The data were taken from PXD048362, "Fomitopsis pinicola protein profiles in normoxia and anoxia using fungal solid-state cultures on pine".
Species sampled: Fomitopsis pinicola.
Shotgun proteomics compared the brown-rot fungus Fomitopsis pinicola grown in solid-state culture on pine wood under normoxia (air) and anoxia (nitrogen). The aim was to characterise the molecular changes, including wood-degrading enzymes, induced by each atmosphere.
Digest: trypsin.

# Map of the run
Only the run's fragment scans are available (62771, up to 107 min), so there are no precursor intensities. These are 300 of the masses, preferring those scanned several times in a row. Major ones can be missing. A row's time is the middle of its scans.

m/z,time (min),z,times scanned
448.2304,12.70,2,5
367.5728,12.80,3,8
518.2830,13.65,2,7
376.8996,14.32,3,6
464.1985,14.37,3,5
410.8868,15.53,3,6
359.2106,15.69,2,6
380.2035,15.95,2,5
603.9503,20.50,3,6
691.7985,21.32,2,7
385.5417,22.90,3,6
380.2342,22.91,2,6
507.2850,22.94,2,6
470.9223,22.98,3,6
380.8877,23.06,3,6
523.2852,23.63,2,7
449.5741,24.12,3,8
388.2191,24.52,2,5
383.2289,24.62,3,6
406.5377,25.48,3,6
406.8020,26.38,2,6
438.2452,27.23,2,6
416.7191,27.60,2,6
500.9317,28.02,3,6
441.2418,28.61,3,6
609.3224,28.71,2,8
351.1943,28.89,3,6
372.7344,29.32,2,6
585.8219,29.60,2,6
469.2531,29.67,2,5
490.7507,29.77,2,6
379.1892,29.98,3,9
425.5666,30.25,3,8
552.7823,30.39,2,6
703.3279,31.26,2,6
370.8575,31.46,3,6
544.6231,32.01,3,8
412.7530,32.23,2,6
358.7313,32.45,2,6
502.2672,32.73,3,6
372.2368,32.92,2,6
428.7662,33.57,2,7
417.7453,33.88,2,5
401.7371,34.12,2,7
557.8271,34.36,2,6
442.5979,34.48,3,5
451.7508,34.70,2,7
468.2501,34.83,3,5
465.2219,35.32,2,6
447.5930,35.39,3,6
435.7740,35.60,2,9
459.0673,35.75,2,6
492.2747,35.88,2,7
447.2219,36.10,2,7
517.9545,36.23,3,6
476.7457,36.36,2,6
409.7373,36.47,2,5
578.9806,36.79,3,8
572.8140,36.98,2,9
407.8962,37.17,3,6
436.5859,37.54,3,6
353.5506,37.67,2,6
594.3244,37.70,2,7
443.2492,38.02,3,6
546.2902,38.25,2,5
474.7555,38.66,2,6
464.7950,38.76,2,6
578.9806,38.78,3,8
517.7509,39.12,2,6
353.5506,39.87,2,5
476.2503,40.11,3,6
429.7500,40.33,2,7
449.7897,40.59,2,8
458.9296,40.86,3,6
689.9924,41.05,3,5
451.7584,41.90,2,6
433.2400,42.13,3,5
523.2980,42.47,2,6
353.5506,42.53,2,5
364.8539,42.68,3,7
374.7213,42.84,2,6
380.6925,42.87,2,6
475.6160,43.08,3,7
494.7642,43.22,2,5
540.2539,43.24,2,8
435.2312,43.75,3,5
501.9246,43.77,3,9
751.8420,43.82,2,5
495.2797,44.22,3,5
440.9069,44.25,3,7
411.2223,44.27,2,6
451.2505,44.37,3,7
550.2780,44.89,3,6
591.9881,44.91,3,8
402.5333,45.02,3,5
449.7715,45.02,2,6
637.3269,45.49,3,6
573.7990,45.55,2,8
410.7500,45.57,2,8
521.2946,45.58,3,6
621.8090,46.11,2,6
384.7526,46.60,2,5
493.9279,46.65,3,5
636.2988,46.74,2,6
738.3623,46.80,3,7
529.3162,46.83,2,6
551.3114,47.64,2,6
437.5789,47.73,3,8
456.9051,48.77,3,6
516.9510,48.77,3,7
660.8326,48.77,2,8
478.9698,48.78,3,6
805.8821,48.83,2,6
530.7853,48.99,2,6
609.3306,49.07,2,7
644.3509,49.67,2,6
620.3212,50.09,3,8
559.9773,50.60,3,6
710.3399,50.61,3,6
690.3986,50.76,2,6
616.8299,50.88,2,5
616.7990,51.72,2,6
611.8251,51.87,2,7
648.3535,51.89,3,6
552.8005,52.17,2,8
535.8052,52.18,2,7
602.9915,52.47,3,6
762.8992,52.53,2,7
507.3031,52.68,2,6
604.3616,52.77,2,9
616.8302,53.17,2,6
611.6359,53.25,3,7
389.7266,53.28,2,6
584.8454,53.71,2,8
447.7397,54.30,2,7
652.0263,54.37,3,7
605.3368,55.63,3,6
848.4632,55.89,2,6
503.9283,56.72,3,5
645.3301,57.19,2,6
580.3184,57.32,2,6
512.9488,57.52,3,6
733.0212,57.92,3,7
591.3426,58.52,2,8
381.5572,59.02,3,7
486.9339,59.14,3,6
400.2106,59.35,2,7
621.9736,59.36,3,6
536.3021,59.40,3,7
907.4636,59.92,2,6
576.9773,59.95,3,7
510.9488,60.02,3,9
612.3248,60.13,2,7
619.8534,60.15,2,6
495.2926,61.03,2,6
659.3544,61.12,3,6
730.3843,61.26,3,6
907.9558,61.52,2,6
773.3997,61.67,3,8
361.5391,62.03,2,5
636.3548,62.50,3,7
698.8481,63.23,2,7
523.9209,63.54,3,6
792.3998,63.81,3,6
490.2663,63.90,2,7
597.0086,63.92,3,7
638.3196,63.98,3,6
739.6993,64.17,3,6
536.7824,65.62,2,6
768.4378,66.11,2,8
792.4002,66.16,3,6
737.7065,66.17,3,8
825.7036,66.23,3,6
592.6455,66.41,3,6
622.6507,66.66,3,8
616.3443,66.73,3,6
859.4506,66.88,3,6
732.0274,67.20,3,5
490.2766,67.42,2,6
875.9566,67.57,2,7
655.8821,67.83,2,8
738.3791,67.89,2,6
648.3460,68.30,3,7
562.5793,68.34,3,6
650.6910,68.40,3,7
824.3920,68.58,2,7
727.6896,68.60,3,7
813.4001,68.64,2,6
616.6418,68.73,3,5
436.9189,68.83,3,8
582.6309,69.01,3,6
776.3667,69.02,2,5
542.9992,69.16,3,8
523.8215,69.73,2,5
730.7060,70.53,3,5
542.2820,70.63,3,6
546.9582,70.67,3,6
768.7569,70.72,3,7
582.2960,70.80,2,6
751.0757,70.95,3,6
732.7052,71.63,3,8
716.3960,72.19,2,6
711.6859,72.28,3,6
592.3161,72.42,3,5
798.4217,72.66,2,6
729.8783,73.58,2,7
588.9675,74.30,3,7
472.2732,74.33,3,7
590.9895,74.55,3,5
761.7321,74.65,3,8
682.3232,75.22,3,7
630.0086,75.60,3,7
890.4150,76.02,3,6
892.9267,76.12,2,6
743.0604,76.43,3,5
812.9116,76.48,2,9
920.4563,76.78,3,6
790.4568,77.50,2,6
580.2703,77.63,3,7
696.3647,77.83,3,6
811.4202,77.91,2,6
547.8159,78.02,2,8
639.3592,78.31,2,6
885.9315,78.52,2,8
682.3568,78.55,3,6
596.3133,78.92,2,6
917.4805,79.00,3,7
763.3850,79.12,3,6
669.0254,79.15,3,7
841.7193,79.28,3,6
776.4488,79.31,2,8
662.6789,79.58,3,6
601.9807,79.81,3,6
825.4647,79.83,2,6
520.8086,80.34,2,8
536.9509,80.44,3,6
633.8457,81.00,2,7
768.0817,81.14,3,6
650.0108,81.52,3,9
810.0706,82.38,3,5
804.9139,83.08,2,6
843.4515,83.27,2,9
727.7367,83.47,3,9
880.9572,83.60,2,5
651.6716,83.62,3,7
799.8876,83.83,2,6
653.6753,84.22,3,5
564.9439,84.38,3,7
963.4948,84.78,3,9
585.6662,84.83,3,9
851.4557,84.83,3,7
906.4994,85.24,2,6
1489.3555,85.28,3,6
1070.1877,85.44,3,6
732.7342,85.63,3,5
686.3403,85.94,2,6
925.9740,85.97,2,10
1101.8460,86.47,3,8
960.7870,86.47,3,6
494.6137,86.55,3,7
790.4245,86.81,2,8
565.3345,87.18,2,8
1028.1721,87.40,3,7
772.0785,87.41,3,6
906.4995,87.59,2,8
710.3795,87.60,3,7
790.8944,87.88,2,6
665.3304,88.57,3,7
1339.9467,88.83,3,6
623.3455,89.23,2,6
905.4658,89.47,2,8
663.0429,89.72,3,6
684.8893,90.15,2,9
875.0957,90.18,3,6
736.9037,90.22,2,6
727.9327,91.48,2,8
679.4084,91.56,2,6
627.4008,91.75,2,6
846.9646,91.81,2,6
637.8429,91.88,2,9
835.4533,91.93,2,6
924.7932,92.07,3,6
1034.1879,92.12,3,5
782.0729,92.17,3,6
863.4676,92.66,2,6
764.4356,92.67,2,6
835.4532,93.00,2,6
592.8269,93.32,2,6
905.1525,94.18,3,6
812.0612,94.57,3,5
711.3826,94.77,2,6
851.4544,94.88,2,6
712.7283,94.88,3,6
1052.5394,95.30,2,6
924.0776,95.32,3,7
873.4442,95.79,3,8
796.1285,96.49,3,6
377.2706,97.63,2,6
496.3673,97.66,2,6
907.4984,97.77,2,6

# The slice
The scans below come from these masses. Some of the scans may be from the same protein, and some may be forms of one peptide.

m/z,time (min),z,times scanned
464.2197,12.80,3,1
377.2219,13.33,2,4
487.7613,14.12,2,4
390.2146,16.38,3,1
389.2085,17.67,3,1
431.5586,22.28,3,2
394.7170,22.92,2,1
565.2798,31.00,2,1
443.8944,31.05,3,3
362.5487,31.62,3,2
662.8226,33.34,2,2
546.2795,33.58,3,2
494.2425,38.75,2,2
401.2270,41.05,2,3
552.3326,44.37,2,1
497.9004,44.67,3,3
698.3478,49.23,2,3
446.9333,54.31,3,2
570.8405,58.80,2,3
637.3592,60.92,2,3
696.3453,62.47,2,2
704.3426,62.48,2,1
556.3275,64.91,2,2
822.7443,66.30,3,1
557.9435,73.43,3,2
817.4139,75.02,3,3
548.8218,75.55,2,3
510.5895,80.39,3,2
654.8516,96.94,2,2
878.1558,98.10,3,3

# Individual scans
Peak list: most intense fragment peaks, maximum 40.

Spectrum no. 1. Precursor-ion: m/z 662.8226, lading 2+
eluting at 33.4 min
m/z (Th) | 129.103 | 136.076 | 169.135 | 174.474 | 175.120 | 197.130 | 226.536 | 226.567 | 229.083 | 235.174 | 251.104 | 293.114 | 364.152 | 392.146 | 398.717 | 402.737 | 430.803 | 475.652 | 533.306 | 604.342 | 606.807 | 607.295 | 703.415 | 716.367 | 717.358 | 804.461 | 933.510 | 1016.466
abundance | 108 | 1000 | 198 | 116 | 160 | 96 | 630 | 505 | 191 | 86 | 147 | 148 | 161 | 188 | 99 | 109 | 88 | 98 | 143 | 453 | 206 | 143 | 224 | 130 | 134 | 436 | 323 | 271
Fragment annotation:
175.120,y1 +R
533.306,y4 +KTE
604.342,y5 +A
703.415,y6 +V
804.461,y7 +T
402.737,y7(2+)
933.510,y8 +E
229.083,b2 +(ac)-AD
392.146,b3 +Y
364.152,a3
293.114,internal-YE
136.076,Imm-Y
Top hit: (ac)-ADYETVAKTER (99%)
Source protein: amidase (FOMPIDRAFT_130741, S8EQX9, Fomitopsis schrenkii)

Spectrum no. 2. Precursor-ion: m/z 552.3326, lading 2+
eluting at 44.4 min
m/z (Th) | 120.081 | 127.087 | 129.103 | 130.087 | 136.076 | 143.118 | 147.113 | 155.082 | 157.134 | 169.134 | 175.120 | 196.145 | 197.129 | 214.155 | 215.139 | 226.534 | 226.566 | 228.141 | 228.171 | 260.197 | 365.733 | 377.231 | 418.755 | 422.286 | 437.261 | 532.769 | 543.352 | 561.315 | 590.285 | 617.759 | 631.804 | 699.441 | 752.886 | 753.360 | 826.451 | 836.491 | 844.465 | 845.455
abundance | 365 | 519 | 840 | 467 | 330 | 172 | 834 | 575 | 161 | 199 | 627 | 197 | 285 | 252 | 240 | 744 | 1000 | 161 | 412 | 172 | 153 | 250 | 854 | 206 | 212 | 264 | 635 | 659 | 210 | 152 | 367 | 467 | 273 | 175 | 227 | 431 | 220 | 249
Fragment annotation:
147.113,y1 +K
260.197,y2 +I
543.352,y5 +PVS
699.441,y7 +GV
836.491,y8 +H
418.755,y8(2+)
155.082,b2 +GP
561.315,b6
844.465,b9 +PVS
129.103,y1-H2O
130.087,y1-NH3
826.451,b9-H2O
127.087,a2
169.134,internal-VP-CO
197.129,internal-VP
Top hit: GPLHGVPVSIK (99%)
Source protein: amidase (FOMPIDRAFT_130741, S8EQX9, Fomitopsis schrenkii)

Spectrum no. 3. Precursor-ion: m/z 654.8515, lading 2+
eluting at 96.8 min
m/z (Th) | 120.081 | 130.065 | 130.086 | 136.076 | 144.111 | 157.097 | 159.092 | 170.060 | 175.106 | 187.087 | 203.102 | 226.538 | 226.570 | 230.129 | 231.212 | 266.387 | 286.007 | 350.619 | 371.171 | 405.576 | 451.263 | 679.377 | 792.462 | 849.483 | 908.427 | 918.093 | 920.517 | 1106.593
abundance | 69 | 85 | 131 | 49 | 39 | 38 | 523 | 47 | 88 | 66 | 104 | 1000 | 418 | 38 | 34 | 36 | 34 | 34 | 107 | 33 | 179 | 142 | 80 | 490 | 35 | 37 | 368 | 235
Fragment annotation:
451.263,y3 +YLR
679.377,y5 +LD
792.462,y6 +L
849.483,y7 +G
920.517,y8 +A
1106.593,y9 +W
203.102,b2 +TT
371.171,b3-H2O
175.106,a2
136.076,Imm-Y
159.092,Imm-W
Top hit: TTWAGLLDYLR (99%)
Source protein: Methyltransferase type 11 domain-containing protein (FOMPIDRAFT_1118218, S8FMF8, Fomitopsis schrenkii)

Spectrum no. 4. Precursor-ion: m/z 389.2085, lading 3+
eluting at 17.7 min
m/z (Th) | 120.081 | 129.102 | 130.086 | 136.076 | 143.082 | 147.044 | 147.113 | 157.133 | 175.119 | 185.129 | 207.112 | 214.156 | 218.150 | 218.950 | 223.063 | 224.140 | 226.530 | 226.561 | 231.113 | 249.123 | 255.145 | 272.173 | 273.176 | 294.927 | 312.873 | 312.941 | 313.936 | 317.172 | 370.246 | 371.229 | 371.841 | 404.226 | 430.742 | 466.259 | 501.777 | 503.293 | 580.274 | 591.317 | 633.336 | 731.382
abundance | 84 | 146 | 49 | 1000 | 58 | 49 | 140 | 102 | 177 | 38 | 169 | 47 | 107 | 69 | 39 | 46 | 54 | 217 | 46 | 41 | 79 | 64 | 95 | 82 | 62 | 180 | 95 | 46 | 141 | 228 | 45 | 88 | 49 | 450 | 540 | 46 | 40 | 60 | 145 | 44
Fragment annotation:
175.119,y1 +R
272.173,y2 +P
633.336,y5 +PTY
317.172,y5(2+)
430.742,y7(2+) +AR
466.259,y8(2+) +A
501.777,y9(2+) +A
731.382,b7
255.145,y2-NH3
207.112,a2
143.082,internal-AA
136.076,Imm-Y
Top hit: YAAARPTYPR (99%)
Source protein: Methyltransferase type 11 domain-containing protein (FOMPIDRAFT_1118218, S8FMF8, Fomitopsis schrenkii)

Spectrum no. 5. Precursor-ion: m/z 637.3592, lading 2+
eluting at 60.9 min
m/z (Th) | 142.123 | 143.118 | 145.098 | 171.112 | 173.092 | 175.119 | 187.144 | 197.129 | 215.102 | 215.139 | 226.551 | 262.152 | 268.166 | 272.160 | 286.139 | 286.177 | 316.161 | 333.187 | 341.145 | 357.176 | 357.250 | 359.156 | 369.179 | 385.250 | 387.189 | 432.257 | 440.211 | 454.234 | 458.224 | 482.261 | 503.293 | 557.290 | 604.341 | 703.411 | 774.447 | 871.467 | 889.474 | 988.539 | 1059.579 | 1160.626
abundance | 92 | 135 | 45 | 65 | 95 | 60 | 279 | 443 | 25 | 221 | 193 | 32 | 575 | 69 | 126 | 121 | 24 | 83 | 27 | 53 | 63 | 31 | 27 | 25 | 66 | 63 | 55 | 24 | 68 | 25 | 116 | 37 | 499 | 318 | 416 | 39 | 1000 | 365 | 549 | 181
Fragment annotation:
175.119,y1 +R
262.152,y2 +S
333.187,y3 +A
432.257,y4 +V
503.293,y5 +A
604.341,y6 +T
703.411,y7 +V
774.447,y8 +A
889.474,y9 +D
988.539,y10 +V
1059.579,y11 +A
1160.626,y12 +T
215.139,b2 +IT
286.177,b3 +A
385.250,b4 +V
316.161,y3-NH3
871.467,y9-H2O
197.129,b2-H2O
268.166,b3-H2O
482.261,b5-H2O
187.144,a2
357.250,a4
143.118,internal-AV-CO
145.098,internal-TA-CO
171.112,internal-AV
173.092,internal-TA
215.102,internal-VD
272.160,internal-TAV
286.139,internal-AVD
357.176,internal-AVDA
387.189,internal-TAVD
Top hit: ITAVDAVTAVASR (99%)
Source protein: amidase (FOMPIDRAFT_130741, S8EQX9, Fomitopsis schrenkii)

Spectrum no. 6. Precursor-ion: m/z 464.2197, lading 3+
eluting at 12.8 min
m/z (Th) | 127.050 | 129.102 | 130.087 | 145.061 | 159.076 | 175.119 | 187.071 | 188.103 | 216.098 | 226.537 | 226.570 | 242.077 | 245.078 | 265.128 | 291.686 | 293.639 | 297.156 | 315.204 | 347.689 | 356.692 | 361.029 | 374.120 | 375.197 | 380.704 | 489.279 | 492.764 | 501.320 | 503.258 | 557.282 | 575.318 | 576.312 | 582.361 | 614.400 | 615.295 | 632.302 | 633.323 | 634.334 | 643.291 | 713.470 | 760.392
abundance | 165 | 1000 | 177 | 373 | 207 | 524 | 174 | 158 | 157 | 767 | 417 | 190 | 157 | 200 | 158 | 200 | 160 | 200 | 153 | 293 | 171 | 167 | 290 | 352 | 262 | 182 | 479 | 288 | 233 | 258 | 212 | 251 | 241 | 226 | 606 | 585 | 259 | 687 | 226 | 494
Fragment annotation:
175.119,y1 +R
375.197,y3 +AE
188.103,y3(2+)
503.258,y4 +Q
632.302,y5 +E
760.392,y6 +K
380.704,y6(2+)
145.061,b2 +GS
492.764,y8-H2O(2+)
557.282,y9-H2O(2+)
127.050,b2-H2O
242.077,b3-H2O
374.120,internal-DEE
Top hit: GSDEEIKEQAER (99%)
Source protein: Orotidine 5'-phosphate decarboxylase (FOMPIDRAFT_1115206, S8FR75, Fomitopsis schrenkii)

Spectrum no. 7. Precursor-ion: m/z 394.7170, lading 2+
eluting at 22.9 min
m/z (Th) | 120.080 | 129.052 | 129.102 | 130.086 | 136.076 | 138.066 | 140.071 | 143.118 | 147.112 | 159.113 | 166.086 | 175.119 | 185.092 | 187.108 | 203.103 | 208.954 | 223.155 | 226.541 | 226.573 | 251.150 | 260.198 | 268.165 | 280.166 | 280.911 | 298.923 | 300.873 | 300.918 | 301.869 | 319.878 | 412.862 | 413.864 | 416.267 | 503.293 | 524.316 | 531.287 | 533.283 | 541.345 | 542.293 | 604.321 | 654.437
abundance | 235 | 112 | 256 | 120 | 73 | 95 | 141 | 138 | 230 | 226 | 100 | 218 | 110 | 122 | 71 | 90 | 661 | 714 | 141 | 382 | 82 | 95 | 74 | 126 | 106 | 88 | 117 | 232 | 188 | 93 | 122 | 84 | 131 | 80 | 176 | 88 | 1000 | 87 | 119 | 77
Fragment annotation: none
Top hit: unknown

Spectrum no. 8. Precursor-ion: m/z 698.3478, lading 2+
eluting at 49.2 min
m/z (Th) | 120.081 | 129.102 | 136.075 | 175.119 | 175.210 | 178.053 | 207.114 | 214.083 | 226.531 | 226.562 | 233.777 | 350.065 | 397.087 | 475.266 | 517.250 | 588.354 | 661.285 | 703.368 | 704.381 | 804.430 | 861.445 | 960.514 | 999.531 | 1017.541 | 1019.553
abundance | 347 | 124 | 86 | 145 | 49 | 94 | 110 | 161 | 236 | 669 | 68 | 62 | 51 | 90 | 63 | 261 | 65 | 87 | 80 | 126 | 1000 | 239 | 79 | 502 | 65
Fragment annotation:
175.119,y1 +R
475.266,y5
588.354,y6 +I
703.368,y7 +D
804.430,y8 +T
861.445,y9 +G
960.514,y10 +V
1017.541,y11 +G
999.531,y11-H2O
214.083,b3-H2O
517.250,b6-H2O
120.081,Imm-F
Top hit: GSSFGVGTDIGGSVR (99%)
Source protein: amidase (FOMPIDRAFT_130741, S8EQX9, Fomitopsis schrenkii)

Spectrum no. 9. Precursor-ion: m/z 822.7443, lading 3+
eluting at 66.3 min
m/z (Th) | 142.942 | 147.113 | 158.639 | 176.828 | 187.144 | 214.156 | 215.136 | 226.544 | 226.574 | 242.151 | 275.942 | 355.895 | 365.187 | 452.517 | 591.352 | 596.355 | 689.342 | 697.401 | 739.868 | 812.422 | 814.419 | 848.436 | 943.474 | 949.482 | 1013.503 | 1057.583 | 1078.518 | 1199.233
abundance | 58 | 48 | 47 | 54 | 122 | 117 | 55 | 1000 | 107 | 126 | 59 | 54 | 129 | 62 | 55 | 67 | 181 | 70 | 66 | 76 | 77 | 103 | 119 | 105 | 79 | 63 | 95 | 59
Fragment annotation:
147.113,y1 +K
365.187,y3 +AM(ox)
591.352,y5 +LI
689.342,y15(2+)
739.868,y16(2+) +T
215.136,b2 +TL
187.144,a2
Top hit: TLNPYNTALTPGGSSGGESALIAM(ox)K (90%)
Source protein: amidase (FOMPIDRAFT_130741, S8EQX9, Fomitopsis schrenkii)

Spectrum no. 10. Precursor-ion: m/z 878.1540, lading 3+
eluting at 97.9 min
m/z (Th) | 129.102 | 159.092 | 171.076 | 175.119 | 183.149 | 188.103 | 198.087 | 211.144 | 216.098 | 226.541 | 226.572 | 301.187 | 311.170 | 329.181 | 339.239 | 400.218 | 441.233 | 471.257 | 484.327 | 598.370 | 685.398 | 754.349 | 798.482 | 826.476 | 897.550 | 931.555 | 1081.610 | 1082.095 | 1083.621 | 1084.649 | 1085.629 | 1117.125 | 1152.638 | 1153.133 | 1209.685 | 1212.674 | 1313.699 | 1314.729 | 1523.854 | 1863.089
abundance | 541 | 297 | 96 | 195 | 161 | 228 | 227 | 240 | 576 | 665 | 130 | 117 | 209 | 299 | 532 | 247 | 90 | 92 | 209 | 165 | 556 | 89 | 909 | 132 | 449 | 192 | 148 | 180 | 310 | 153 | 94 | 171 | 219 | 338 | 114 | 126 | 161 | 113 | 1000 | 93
Fragment annotation:
175.119,y1 +R
484.327,y4 +PLV
598.370,y5 +N
685.398,y6 +S
798.482,y7 +L
897.550,y8 +V
1083.621,y9 +W
1212.674,y10 +E
1523.854,y13 +PLT
826.476,y14(2+) +K
931.555,y16(2+) +PL
1081.610,y19(2+) +NGE
1117.125,y20(2+) +A
1152.638,y21(2+) +A
216.098,b2 +NT
329.181,b3 +L
400.218,b4 +A
471.257,b5 +A
198.087,b2-H2O
311.170,b3-H2O
188.103,a2
301.187,a3
183.149,internal-PL-CO
211.144,internal-PL
339.239,internal-PLK
441.233,internal-PLTE
159.092,Imm-W
1153.133,y21(2+) iso1
Top hit: NTLAANGEPLKPLTEWVLSNPLVR (99%)
Source protein: amidase (FOMPIDRAFT_130741, S8EQX9, Fomitopsis schrenkii)

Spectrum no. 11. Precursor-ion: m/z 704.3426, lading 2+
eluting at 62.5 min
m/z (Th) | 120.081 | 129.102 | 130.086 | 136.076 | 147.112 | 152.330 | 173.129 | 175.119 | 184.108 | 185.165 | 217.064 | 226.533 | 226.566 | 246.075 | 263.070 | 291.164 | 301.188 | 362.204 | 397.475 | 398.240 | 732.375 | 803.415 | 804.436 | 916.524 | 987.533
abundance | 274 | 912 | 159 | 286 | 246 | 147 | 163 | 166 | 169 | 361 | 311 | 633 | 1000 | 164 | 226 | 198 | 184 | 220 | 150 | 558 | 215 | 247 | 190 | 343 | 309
Fragment annotation:
147.112,y1 +K
291.164,y3 +SG
362.204,y4 +A
732.375,y7 +QEI
803.415,y8 +A
916.524,y9 +L
987.533,y10 +A
263.070,b2 +M(ox)D
129.102,y1-H2O
130.086,y1-NH3
Top hit: M(ox)DGTALAQEIASGK (99%)
Source protein: amidase (FOMPIDRAFT_130741, S8EQX9, Fomitopsis schrenkii)

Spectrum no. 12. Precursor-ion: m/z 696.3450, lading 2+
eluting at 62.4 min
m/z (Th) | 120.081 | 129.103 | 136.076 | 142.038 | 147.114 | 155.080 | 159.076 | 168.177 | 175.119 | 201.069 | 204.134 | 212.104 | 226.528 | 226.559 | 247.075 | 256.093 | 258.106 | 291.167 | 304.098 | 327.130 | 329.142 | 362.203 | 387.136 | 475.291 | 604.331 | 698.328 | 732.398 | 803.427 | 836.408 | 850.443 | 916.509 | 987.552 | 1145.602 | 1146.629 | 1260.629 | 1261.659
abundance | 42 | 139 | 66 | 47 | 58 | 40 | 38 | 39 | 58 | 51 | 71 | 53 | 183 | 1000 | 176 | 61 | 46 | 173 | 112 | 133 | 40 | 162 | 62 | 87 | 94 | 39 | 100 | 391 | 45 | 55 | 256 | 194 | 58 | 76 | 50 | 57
Relative to scan 11, the neutral mass is about 16.00 Da lighter. Recurring here: that scan's y1, y3, y4, y8, y9 and y10. Shifted by that mass: scan 11's b2 to 247.075.
Fragment annotation:
147.114,y1 +K
204.134,y2 +G
291.167,y3 +S
362.203,y4 +A
475.291,y5 +I
604.331,y6 +E
732.398,y7 +Q
803.427,y8 +A
916.509,y9 +L
987.552,y10 +A
1145.602,y12 +GT
1260.629,y13 +D
247.075,b2 +MD
304.098,b3 +G
129.103,y1-H2O
387.136,b4-H2O
159.076,internal-GT
Top hit: MDGTALAQEIASGK (99%)
Source protein: amidase (FOMPIDRAFT_130741, S8EQX9, Fomitopsis schrenkii)

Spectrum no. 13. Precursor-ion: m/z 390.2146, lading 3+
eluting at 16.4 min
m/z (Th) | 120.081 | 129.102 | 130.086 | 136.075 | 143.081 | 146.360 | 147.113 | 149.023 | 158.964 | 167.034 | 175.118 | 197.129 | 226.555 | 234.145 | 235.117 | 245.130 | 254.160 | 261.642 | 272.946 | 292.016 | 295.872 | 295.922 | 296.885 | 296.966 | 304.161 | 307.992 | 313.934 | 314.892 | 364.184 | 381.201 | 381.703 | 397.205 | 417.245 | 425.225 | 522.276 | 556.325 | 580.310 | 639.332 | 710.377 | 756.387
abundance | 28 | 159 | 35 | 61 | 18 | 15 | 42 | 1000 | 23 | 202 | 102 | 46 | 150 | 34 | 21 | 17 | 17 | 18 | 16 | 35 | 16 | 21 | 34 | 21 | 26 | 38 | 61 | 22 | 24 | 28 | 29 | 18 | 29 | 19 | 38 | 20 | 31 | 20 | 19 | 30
Fragment annotation: none
Top hit: unidentified

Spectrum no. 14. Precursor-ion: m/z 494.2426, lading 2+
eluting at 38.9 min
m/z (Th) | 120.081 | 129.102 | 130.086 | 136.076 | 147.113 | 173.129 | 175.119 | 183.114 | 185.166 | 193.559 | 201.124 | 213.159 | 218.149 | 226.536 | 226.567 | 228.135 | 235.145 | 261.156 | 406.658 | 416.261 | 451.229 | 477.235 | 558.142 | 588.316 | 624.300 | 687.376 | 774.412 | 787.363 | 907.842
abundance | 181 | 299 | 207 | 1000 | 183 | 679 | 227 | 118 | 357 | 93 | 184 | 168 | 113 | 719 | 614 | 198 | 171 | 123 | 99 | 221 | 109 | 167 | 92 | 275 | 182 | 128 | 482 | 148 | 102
Fragment annotation:
147.113,y1 +K
261.156,y3 +GG
477.235,y5 +TD
624.300,y6 +F
787.363,y7 +Y
201.124,b2 +SL
129.102,y1-H2O
130.086,y1-NH3
183.114,b2-H2O
173.129,a2
120.081,Imm-F
136.076,Imm-Y
Top hit: SLYFTDGGK (99%)
Source protein: amidase (FOMPIDRAFT_130741, S8EQX9, Fomitopsis schrenkii)

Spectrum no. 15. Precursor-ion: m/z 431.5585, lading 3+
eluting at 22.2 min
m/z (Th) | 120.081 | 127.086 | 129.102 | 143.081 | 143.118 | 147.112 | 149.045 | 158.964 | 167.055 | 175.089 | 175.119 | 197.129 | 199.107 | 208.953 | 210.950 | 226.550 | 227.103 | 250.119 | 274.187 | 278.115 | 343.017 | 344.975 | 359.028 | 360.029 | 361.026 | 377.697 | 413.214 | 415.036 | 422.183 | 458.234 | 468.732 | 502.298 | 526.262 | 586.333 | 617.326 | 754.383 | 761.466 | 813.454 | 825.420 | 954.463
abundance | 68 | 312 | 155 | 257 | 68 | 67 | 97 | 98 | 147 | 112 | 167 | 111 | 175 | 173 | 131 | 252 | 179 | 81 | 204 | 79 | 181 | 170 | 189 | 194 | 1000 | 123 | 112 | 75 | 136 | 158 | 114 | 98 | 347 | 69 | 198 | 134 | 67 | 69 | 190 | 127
Fragment annotation:
175.119,y1 +R
274.187,y2 +V
502.298,y4 +VE
617.326,y5 +D
754.383,y6 +H
377.697,y6(2+)
825.420,y7 +A
413.214,y7(2+)
954.463,y8 +E
526.262,y9(2+) +P
143.081,b2 +AA
468.732,y8-H2O(2+)
Top hit: AAVPEAHDVEVR (99%)
Source protein: Methyltransferase type 11 domain-containing protein (FOMPIDRAFT_1118218, S8FMF8, Fomitopsis schrenkii)

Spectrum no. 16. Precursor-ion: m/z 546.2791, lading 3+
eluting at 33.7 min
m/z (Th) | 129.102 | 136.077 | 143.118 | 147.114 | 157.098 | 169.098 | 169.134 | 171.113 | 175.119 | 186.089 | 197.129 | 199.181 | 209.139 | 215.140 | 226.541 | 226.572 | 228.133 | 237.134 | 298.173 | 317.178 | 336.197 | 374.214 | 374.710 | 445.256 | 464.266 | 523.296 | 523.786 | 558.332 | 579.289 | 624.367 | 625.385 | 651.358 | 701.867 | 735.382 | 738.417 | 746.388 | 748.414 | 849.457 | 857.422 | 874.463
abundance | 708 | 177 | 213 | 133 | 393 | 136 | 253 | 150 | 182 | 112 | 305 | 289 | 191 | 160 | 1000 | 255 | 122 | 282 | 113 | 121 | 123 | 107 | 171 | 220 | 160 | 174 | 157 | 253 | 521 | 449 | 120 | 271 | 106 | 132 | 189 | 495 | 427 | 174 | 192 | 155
Fragment annotation:
175.119,y1 +R
374.214,y3 +QA
445.256,y4 +A
558.332,y5 +L
746.388,y7 +GM
874.463,y8 +Q
237.134,b2 +HV
336.197,b3 +V
464.266,b5 +GA
579.289,b6 +D
857.422,y8-NH3
209.139,a2
Top hit: HVVGADPSQGMLAQAR (99%)
Source protein: Methyltransferase type 11 domain-containing protein (FOMPIDRAFT_1118218, S8FMF8, Fomitopsis schrenkii)
Another precursor seems to contribute: GVAPVPAPVTPPAAQHK (3+, m/z 546.31): y1 147.114, b2 157.098, b3 228.133, y6 651.358, y7 748.414, y8 849.457

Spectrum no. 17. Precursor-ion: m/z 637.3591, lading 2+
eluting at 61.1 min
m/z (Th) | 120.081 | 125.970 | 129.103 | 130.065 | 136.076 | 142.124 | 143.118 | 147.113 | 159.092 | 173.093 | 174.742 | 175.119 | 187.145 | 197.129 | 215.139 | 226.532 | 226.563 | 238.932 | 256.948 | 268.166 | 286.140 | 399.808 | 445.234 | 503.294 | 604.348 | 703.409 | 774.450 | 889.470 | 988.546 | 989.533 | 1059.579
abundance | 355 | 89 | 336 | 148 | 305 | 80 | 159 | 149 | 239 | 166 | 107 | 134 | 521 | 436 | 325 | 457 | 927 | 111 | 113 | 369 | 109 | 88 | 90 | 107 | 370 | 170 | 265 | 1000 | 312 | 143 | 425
The same precursor as scan 5 and at about the same time. Shared peaks include that scan's y1, y5, y6, y7, y8, y9, y10 and y11.
Fragment annotation:
175.119,y1 +R
503.294,y5
604.348,y6 +T
703.409,y7 +V
774.450,y8 +A
889.470,y9 +D
445.234,y9(2+)
988.546,y10 +V
1059.579,y11 +A
215.139,b2 +IT
197.129,b2-H2O
268.166,b3-H2O
187.145,a2
173.093,internal-TA
286.140,internal-AVD
Top hit: ITAVDAVTAVASR (99%)
Source protein: amidase (FOMPIDRAFT_130741, S8EQX9, Fomitopsis schrenkii)

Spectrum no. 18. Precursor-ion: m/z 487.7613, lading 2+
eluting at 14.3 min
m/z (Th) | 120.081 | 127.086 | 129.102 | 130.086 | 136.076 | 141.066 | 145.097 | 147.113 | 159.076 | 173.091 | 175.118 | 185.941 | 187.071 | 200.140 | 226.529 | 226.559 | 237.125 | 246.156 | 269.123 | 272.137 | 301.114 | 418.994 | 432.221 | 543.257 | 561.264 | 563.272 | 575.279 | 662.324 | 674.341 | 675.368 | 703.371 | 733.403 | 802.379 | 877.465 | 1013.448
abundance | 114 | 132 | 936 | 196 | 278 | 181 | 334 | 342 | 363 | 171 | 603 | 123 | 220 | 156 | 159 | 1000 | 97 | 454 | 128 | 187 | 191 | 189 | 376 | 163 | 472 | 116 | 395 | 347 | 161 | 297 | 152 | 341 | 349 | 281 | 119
Fragment annotation: none
Top hit: not identified

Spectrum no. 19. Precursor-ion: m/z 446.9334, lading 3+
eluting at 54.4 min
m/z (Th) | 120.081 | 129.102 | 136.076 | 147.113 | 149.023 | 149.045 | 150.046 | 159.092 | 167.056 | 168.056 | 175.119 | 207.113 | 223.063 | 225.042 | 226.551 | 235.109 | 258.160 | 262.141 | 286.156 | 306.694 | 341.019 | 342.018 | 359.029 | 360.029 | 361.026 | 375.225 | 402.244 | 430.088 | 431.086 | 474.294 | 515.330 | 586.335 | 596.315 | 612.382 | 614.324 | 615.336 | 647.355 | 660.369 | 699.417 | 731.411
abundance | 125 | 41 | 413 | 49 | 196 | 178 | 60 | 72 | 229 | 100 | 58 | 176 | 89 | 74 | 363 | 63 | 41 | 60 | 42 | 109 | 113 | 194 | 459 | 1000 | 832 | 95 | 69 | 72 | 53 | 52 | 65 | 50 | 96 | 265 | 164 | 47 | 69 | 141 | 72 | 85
Fragment annotation:
175.119,y1 +R
402.244,y3 +NL
515.330,y4 +L
612.382,y5 +P
306.694,y5(2+)
614.324,b6
596.315,b6-H2O
Top hit: ARLDASIPLNLR (90%)
Source protein: amidase (FOMPIDRAFT_130741, S8EQX9, Fomitopsis schrenkii)

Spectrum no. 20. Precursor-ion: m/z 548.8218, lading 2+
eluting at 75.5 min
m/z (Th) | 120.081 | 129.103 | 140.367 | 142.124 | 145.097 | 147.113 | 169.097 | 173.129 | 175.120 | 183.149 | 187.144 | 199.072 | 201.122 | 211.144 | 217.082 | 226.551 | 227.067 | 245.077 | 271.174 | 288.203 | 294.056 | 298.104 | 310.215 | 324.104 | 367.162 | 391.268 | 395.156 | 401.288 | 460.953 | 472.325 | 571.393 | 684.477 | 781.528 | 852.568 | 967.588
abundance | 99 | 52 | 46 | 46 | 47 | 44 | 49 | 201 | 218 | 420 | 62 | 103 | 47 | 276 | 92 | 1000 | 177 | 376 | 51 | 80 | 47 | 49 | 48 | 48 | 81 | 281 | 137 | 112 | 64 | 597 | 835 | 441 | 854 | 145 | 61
Fragment annotation:
175.120,y1 +R
288.203,y2 +L
401.288,y3 +I
472.325,y4 +A
571.393,y5 +V
684.477,y6 +L
781.528,y7 +P
391.268,y7(2+)
852.568,y8 +A
967.588,y9 +D
245.077,b2 +ED
271.174,y2-NH3
227.067,b2-H2O
298.104,b3-H2O
395.156,b4-H2O
217.082,a2
169.097,internal-AP
183.149,internal-PL-CO
211.144,internal-PL
310.215,internal-PLV
Top hit: EDAPLVAILR (99%)
Source protein: amidase (FOMPIDRAFT_130741, S8EQX9, Fomitopsis schrenkii)

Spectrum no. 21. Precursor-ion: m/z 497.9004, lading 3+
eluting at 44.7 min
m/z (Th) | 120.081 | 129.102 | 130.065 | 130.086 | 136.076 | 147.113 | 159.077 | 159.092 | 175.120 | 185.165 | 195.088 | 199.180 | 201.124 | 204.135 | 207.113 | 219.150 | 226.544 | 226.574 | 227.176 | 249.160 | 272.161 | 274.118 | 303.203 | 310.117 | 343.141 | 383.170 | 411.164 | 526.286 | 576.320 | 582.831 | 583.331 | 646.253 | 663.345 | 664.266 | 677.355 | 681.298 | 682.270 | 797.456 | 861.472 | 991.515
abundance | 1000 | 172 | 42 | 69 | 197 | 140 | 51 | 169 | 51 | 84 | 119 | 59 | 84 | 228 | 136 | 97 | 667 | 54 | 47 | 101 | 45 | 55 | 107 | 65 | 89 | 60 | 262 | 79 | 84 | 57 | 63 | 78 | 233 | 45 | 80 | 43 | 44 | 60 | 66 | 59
Fragment annotation:
147.113,y1 +K
204.135,y2 +G
303.203,y3 +V
576.320,y5 +SW
663.345,y6 +S
195.088,b2 +GH
310.117,b3 +D
411.164,b4 +T
682.270,b7 +PSS
129.102,y1-H2O
130.086,y1-NH3
664.266,b7-H2O
383.170,a4
274.118,internal-SW
120.081,Imm-F
159.092,Imm-W
Top hit: GHDTPSSFSSWVGK (99%)
Source protein: amidase (FOMPIDRAFT_130741, S8EQX9, Fomitopsis schrenkii)

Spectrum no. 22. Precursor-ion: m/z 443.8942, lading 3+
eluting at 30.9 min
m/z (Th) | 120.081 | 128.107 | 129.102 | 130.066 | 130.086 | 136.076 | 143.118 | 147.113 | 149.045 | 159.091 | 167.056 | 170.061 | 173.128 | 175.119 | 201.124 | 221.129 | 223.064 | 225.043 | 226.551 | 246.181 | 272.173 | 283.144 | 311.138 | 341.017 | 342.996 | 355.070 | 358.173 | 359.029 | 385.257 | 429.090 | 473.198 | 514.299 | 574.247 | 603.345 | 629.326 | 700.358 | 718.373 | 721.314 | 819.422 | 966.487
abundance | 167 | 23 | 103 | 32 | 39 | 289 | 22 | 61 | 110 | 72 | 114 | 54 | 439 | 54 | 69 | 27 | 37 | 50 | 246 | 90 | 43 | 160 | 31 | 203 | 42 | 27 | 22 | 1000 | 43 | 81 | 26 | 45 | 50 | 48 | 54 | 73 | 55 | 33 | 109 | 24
Against scan 14, the neutral mass is about 342.19 Da heavier. The peaks in common include that scan's b2 and y1. Moved by the same mass: scan 14's y3 to 603.345 (y6 here), y5 to 819.422 (y8 here), y6 to 966.487 (y9 here).
Fragment annotation:
147.113,y1 +K
246.181,y2 +V
603.345,y6
718.373,y7 +D
819.422,y8 +T
966.487,y9 +F
201.124,b2 +SL
129.102,y1-H2O
130.086,y1-NH3
700.358,y7-H2O
173.128,a2
358.173,internal-DGGK
120.081,Imm-F
136.076,Imm-Y
Top hit: SLYFTDGGKDVK (99%)
Source protein: amidase (FOMPIDRAFT_130741, S8EQX9, Fomitopsis schrenkii)

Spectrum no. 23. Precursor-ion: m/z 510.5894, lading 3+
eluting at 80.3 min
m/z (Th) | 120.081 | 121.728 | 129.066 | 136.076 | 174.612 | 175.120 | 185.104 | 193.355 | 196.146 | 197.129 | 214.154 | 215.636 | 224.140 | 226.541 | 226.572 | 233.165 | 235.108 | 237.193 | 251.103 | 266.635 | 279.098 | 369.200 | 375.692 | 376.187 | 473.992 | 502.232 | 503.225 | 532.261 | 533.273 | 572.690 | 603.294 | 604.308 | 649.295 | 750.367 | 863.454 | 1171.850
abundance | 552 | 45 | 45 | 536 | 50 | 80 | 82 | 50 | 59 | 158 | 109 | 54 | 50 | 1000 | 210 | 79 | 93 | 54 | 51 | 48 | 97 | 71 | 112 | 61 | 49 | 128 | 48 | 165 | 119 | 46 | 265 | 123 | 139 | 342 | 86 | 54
Fragment annotation:
175.120,y1 +R
369.200,y3 +HG
185.104,y3(2+)
532.261,y4 +Y
266.635,y4(2+)
603.294,y5 +A
750.367,y6 +F
375.692,y6(2+)
863.454,y7 +L
224.140,b2-H2O
502.232,b4-H2O
649.295,b5-H2O
214.154,a2
235.108,internal-AY
251.103,internal-YD-CO
279.098,internal-YD
376.187,internal-DFL
120.081,Imm-F
136.076,Imm-Y
Top hit: QLYDFLFAYHGR (95%); else QLYDFIFAYHGR (5%)
I/L variants: identical fragment masses.
Source protein: Methyltransferase type 11 domain-containing protein (FOMPIDRAFT_1118218, S8FMF8, Fomitopsis schrenkii)

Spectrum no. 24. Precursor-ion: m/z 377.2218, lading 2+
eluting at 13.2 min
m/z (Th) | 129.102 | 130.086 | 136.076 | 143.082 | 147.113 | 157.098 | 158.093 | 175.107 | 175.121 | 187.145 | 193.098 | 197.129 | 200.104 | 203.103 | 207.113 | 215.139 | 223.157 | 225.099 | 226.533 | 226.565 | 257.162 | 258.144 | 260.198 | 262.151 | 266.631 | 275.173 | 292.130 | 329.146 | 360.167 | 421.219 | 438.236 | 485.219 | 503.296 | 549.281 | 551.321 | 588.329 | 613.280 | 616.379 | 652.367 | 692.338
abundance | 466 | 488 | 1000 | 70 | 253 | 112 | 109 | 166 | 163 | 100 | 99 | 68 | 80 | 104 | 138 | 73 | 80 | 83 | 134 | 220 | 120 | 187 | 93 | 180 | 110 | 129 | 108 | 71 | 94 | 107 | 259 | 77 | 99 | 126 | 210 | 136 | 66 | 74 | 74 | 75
Fragment annotation: none
Top hit: none found

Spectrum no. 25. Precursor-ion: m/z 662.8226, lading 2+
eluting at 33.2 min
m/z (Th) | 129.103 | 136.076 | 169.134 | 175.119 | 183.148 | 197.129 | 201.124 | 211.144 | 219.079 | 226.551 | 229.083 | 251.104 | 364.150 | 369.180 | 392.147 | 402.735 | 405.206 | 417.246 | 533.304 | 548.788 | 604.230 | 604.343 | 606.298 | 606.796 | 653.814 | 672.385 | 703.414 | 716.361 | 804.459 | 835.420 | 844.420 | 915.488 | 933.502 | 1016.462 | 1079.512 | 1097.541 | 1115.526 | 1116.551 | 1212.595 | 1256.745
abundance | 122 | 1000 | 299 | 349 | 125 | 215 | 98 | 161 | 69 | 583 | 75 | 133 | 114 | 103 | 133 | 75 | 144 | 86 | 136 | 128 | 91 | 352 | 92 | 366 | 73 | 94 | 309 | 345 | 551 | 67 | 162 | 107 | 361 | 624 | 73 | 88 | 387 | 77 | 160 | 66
Same precursor as scan 1 and at about the same time. Shared peaks include that scan's b3, y1, y4, y5, y6, y7, y7(2+) and y8.
Fragment annotation:
175.119,y1 +R
405.206,y3 +TE
533.304,y4 +K
604.343,y5 +A
703.414,y6 +V
804.459,y7 +T
402.735,y7(2+)
933.502,y8 +E
548.788,y9(2+) +Y
606.298,y10(2+) +D
229.083,b2 +(ac)-AD
392.147,b3 +Y
915.488,y8-H2O
604.230,b5-H2O
364.150,a3
653.814,p-H2O(2+)
201.124,internal-TV
136.076,Imm-Y
Top hit: (ac)-ADYETVAKTER (99%)
Source protein: amidase (FOMPIDRAFT_130741, S8EQX9, Fomitopsis schrenkii)
Another precursor seems to contribute: IPVGDQPSDIER (2+, m/z 663.34): b2 211.144, y3 417.246, y6 716.361, y7 844.420, y9 1016.462, y11 1212.595

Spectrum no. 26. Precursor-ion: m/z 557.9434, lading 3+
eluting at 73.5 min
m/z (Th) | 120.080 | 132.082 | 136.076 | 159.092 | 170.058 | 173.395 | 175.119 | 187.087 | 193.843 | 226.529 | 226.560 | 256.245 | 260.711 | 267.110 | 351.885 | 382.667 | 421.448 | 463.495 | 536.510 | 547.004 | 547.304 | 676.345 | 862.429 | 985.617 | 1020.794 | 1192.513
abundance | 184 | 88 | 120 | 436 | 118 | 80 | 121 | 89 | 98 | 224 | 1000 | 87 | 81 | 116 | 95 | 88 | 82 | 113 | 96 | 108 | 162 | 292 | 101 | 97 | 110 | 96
Fragment annotation:
175.119,y1 +R
547.304,y4 +LC(cam)V
676.345,y5 +E
862.429,y6 +W
267.110,b2 +EH
159.092,Imm-W
Top hit: EHTISELWELC(cam)VR (90%)
Source protein: amidase (FOMPIDRAFT_130741, S8EQX9, Fomitopsis schrenkii)

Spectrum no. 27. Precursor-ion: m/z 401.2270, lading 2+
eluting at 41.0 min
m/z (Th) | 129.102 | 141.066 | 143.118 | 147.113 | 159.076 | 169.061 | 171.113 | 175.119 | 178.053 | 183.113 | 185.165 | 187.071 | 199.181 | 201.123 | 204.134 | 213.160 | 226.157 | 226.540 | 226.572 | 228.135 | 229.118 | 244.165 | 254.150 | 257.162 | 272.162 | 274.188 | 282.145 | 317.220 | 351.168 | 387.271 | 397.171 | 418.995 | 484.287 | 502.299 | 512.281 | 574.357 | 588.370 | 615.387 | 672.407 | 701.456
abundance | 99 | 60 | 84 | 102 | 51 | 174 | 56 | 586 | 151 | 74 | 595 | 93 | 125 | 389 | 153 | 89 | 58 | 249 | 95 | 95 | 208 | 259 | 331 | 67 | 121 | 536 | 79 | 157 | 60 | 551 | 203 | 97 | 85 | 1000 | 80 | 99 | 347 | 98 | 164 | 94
Fragment annotation:
175.119,y1 +R
274.188,y2 +V
387.271,y3 +L
502.299,y4 +D
615.387,y5 +L
672.407,y6 +G
187.071,b2 +EG
257.162,y2-NH3
484.287,y4-H2O
169.061,b2-H2O
282.145,b3-H2O
397.171,b4-H2O
159.076,a2
272.162,a3
143.118,internal-GL-CO
171.113,internal-GL
185.165,internal-LV-CO
201.123,internal-LD-CO
213.160,internal-LV
229.118,internal-LD
Top hit: EGLDLVR (85%); else EGLDIVR (15%)
I/L variants: identical fragment masses.
Source protein: amidase (FOMPIDRAFT_130741, S8EQX9, Fomitopsis schrenkii)

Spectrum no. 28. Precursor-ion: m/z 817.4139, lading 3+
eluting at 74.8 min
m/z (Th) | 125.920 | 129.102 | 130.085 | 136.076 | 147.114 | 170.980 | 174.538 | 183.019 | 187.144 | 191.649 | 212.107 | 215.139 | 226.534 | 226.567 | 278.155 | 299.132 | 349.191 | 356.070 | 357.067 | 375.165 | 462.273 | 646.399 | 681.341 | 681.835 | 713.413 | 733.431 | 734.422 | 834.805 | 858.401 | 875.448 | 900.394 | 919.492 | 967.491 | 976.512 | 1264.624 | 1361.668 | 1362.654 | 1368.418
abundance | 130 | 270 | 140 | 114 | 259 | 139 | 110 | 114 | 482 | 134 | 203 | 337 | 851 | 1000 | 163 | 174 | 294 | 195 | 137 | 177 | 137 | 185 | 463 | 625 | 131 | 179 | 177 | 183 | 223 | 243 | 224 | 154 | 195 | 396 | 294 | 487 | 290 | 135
Against scan 9, this peptide measures about 15.99 Da lighter. The peaks in common include scan 9's b2 and y1. Moved by the same mass, divided by the ion's charge: that scan's y3 to 349.191, y15(2+) to 681.341.
Fragment annotation:
147.114,y1 +K
278.155,y2 +M
349.191,y3 +A
462.273,y4 +I
646.399,y6 +AL
733.431,y7 +S
919.492,y9 +GE
976.512,y10 +G
1264.624,y14
1361.668,y15 +P
681.341,y15(2+)
215.139,b2 +TL
129.102,y1-H2O
130.085,y1-NH3
858.401,b8-NH3
187.144,a2
375.165,internal-NPY
136.076,Imm-Y
Top hit: TLNPYNTALTPGGSSGGESALIAMK (90%)
Source protein: amidase (FOMPIDRAFT_130741, S8EQX9, Fomitopsis schrenkii)

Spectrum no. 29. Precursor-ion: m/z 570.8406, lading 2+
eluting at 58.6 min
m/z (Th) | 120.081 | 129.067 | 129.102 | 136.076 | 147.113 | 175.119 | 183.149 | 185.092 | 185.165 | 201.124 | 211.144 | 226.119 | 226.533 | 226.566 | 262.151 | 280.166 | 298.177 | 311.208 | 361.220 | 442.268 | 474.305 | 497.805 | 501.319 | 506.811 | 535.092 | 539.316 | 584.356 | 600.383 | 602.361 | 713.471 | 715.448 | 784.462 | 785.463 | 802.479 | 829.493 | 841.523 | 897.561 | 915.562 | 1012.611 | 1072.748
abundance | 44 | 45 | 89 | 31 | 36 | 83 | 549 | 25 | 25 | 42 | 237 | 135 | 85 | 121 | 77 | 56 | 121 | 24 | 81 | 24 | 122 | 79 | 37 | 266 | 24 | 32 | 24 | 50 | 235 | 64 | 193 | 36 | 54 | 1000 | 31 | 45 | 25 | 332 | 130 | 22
Fragment annotation:
175.119,y1 +R
262.151,y2 +S
361.220,y3 +V
474.305,y4 +I
602.361,y5 +Q
715.448,y6 +L
802.479,y7 +S
915.562,y8 +L
1012.611,y9 +P
506.811,y9(2+)
129.067,b2 +GA
226.119,b3 +P
539.316,b6 +LSL
584.356,y5-H2O
784.462,y7-H2O
897.561,y8-H2O
497.805,y9-H2O(2+)
183.149,internal-PL-CO
201.124,internal-LS
211.144,internal-PL
280.166,internal-PLS-H2O
298.177,internal-PLS
442.268,internal-LSLQ
Top hit: GAPLSLQIVSR (99%)
Source protein: amidase (FOMPIDRAFT_130741, S8EQX9, Fomitopsis schrenkii)

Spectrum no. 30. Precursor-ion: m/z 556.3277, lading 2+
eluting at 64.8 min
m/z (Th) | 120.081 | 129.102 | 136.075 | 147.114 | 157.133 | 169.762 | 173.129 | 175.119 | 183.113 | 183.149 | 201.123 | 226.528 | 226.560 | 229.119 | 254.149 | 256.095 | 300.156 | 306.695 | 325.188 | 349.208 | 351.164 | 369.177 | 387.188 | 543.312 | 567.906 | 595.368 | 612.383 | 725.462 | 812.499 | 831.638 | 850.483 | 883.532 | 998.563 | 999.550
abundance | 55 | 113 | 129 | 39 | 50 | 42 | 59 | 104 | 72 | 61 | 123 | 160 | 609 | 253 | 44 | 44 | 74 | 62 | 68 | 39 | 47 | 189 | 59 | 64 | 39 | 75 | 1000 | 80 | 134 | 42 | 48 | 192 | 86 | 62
Compared with scan 19, the neutral mass is about 227.14 Da lighter. Shared peaks include that scan's y1, y5 and y5(2+). Moved by the same mass: scan 19's b6 to 387.188 (b4 here).
Fragment annotation:
175.119,y1 +R
612.383,y5
306.695,y5(2+)
725.462,y6 +I
812.499,y7 +S
883.532,y8 +A
998.563,y9 +D
229.119,b2 +LD
300.156,b3 +A
387.188,b4 +S
369.177,b4-H2O
201.123,a2
325.188,internal-PLN
Top hit: LDASIPLNLR (99%)
Source protein: amidase (FOMPIDRAFT_130741, S8EQX9, Fomitopsis schrenkii)

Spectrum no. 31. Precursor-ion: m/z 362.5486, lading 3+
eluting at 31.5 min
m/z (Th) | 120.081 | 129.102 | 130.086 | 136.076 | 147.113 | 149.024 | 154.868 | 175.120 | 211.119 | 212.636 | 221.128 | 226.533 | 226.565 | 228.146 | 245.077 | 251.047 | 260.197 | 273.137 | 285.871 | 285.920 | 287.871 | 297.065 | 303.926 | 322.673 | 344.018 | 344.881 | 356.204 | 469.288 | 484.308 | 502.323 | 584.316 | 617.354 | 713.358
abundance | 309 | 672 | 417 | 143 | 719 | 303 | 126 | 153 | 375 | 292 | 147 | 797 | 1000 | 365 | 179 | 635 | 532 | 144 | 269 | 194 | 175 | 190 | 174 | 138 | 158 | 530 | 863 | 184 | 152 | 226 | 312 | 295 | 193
Fragment annotation:
147.113,y1 +K
260.197,y2 +L
502.323,y4 +EI
617.354,y5 +D
228.146,b2 +AR
356.204,b3 +Q
469.288,b4 +L
584.316,b5 +D
713.358,b6 +E
129.102,y1-H2O
130.086,y1-NH3
211.119,b2-NH3
245.077,internal-DE
Top hit: ARQLDEILK (99%)
Source protein: amidase (FOMPIDRAFT_130741, S8EQX9, Fomitopsis schrenkii)

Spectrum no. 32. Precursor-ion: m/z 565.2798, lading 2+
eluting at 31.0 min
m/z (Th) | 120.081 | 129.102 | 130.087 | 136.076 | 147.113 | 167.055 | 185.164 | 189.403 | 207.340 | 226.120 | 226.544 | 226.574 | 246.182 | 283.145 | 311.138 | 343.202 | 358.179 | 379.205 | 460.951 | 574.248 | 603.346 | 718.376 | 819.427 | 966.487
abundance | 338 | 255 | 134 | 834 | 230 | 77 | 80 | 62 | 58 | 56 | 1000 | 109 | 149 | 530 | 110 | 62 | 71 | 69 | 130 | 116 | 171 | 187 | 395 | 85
Relative to scan 22, the neutral mass is about 200.12 Da lighter. Recurring here: scan 22's y1, y2, y6, y7, y8 and y9.
Fragment annotation:
147.113,y1 +K
246.182,y2 +V
603.346,y6
718.376,y7 +D
819.427,y8 +T
966.487,y9 +F
311.138,b2 +YF
129.102,y1-H2O
130.087,y1-NH3
343.202,y3-H2O
283.145,a2
120.081,Imm-F
136.076,Imm-Y
Top hit: YFTDGGKDVK (99%)
Source protein: amidase (FOMPIDRAFT_130741, S8EQX9, Fomitopsis schrenkii)

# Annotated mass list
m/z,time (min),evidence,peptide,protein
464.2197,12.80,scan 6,GSDEEIKEQAER,Orotidine 5'-phosphate decarboxylase (S8FR75)
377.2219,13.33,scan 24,no label,-
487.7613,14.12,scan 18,no label,-
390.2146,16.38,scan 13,no label,-
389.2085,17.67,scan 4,YAAARPTYPR,Methyltransferase type 11 domain-containing protein (S8FMF8)
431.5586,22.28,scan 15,AAVPEAHDVEVR,Methyltransferase type 11 domain-containing protein (S8FMF8)
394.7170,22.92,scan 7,no label,-
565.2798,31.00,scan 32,YFTDGGKDVK,amidase (S8EQX9)
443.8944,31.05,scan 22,SLYFTDGGKDVK,amidase (S8EQX9)
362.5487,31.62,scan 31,ARQLDEILK,amidase (S8EQX9)
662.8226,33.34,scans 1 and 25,(ac)-ADYETVAKTER,amidase (S8EQX9)
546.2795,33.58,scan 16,HVVGADPSQGMLAQAR,Methyltransferase type 11 domain-containing protein (S8FMF8)
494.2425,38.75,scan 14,SLYFTDGGK,amidase (S8EQX9)
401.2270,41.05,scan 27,EGLDLVR,amidase (S8EQX9)
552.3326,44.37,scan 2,GPLHGVPVSIK,amidase (S8EQX9)
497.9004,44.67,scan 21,GHDTPSSFSSWVGK,amidase (S8EQX9)
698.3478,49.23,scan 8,GSSFGVGTDIGGSVR,amidase (S8EQX9)
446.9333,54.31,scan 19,ARLDASIPLNLR,amidase (S8EQX9)
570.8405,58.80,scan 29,GAPLSLQIVSR,amidase (S8EQX9)
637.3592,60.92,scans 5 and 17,ITAVDAVTAVASR,amidase (S8EQX9)
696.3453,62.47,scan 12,MDGTALAQEIASGK,amidase (S8EQX9)
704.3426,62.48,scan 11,M(ox)DGTALAQEIASGK,amidase (S8EQX9)
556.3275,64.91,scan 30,LDASIPLNLR,amidase (S8EQX9)
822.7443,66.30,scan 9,TLNPYNTALTPGGSSGGESALIAM(ox)K,amidase (S8EQX9)
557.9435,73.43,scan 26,EHTISELWELC(cam)VR,amidase (S8EQX9)
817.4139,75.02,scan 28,TLNPYNTALTPGGSSGGESALIAMK,amidase (S8EQX9)
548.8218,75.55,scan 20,EDAPLVAILR,amidase (S8EQX9)
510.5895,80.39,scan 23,QLYDFLFAYHGR,Methyltransferase type 11 domain-containing protein (S8FMF8)
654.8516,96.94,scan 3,TTWAGLLDYLR,Methyltransferase type 11 domain-containing protein (S8FMF8)
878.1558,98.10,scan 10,NTLAANGEPLKPLTEWVLSNPLVR,amidase (S8EQX9)

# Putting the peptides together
- Scans 1, 2, 5, 8, 9, 10, 11, 12, 14, 17, 19, 20, 21, 22, 25, 26, 27, 28, 29, 30, 31 and 32: 18 peptides of amidase (FOMPIDRAFT_130741, S8EQX9, Fomitopsis schrenkii). These scans cover residues 2-24, 57-83, 106-114, 121-131, 138-151, 156-165, 193-232, 361-416 and 507-517 of its 539 residues.
- Scans 3, 4, 15, 16 and 23: 5 peptides of Methyltransferase type 11 domain-containing protein (FOMPIDRAFT_1118218, S8FMF8, Fomitopsis schrenkii). These scans cover residues 14-35, 63-78, 233-243 and 253-264 of its 303 residues.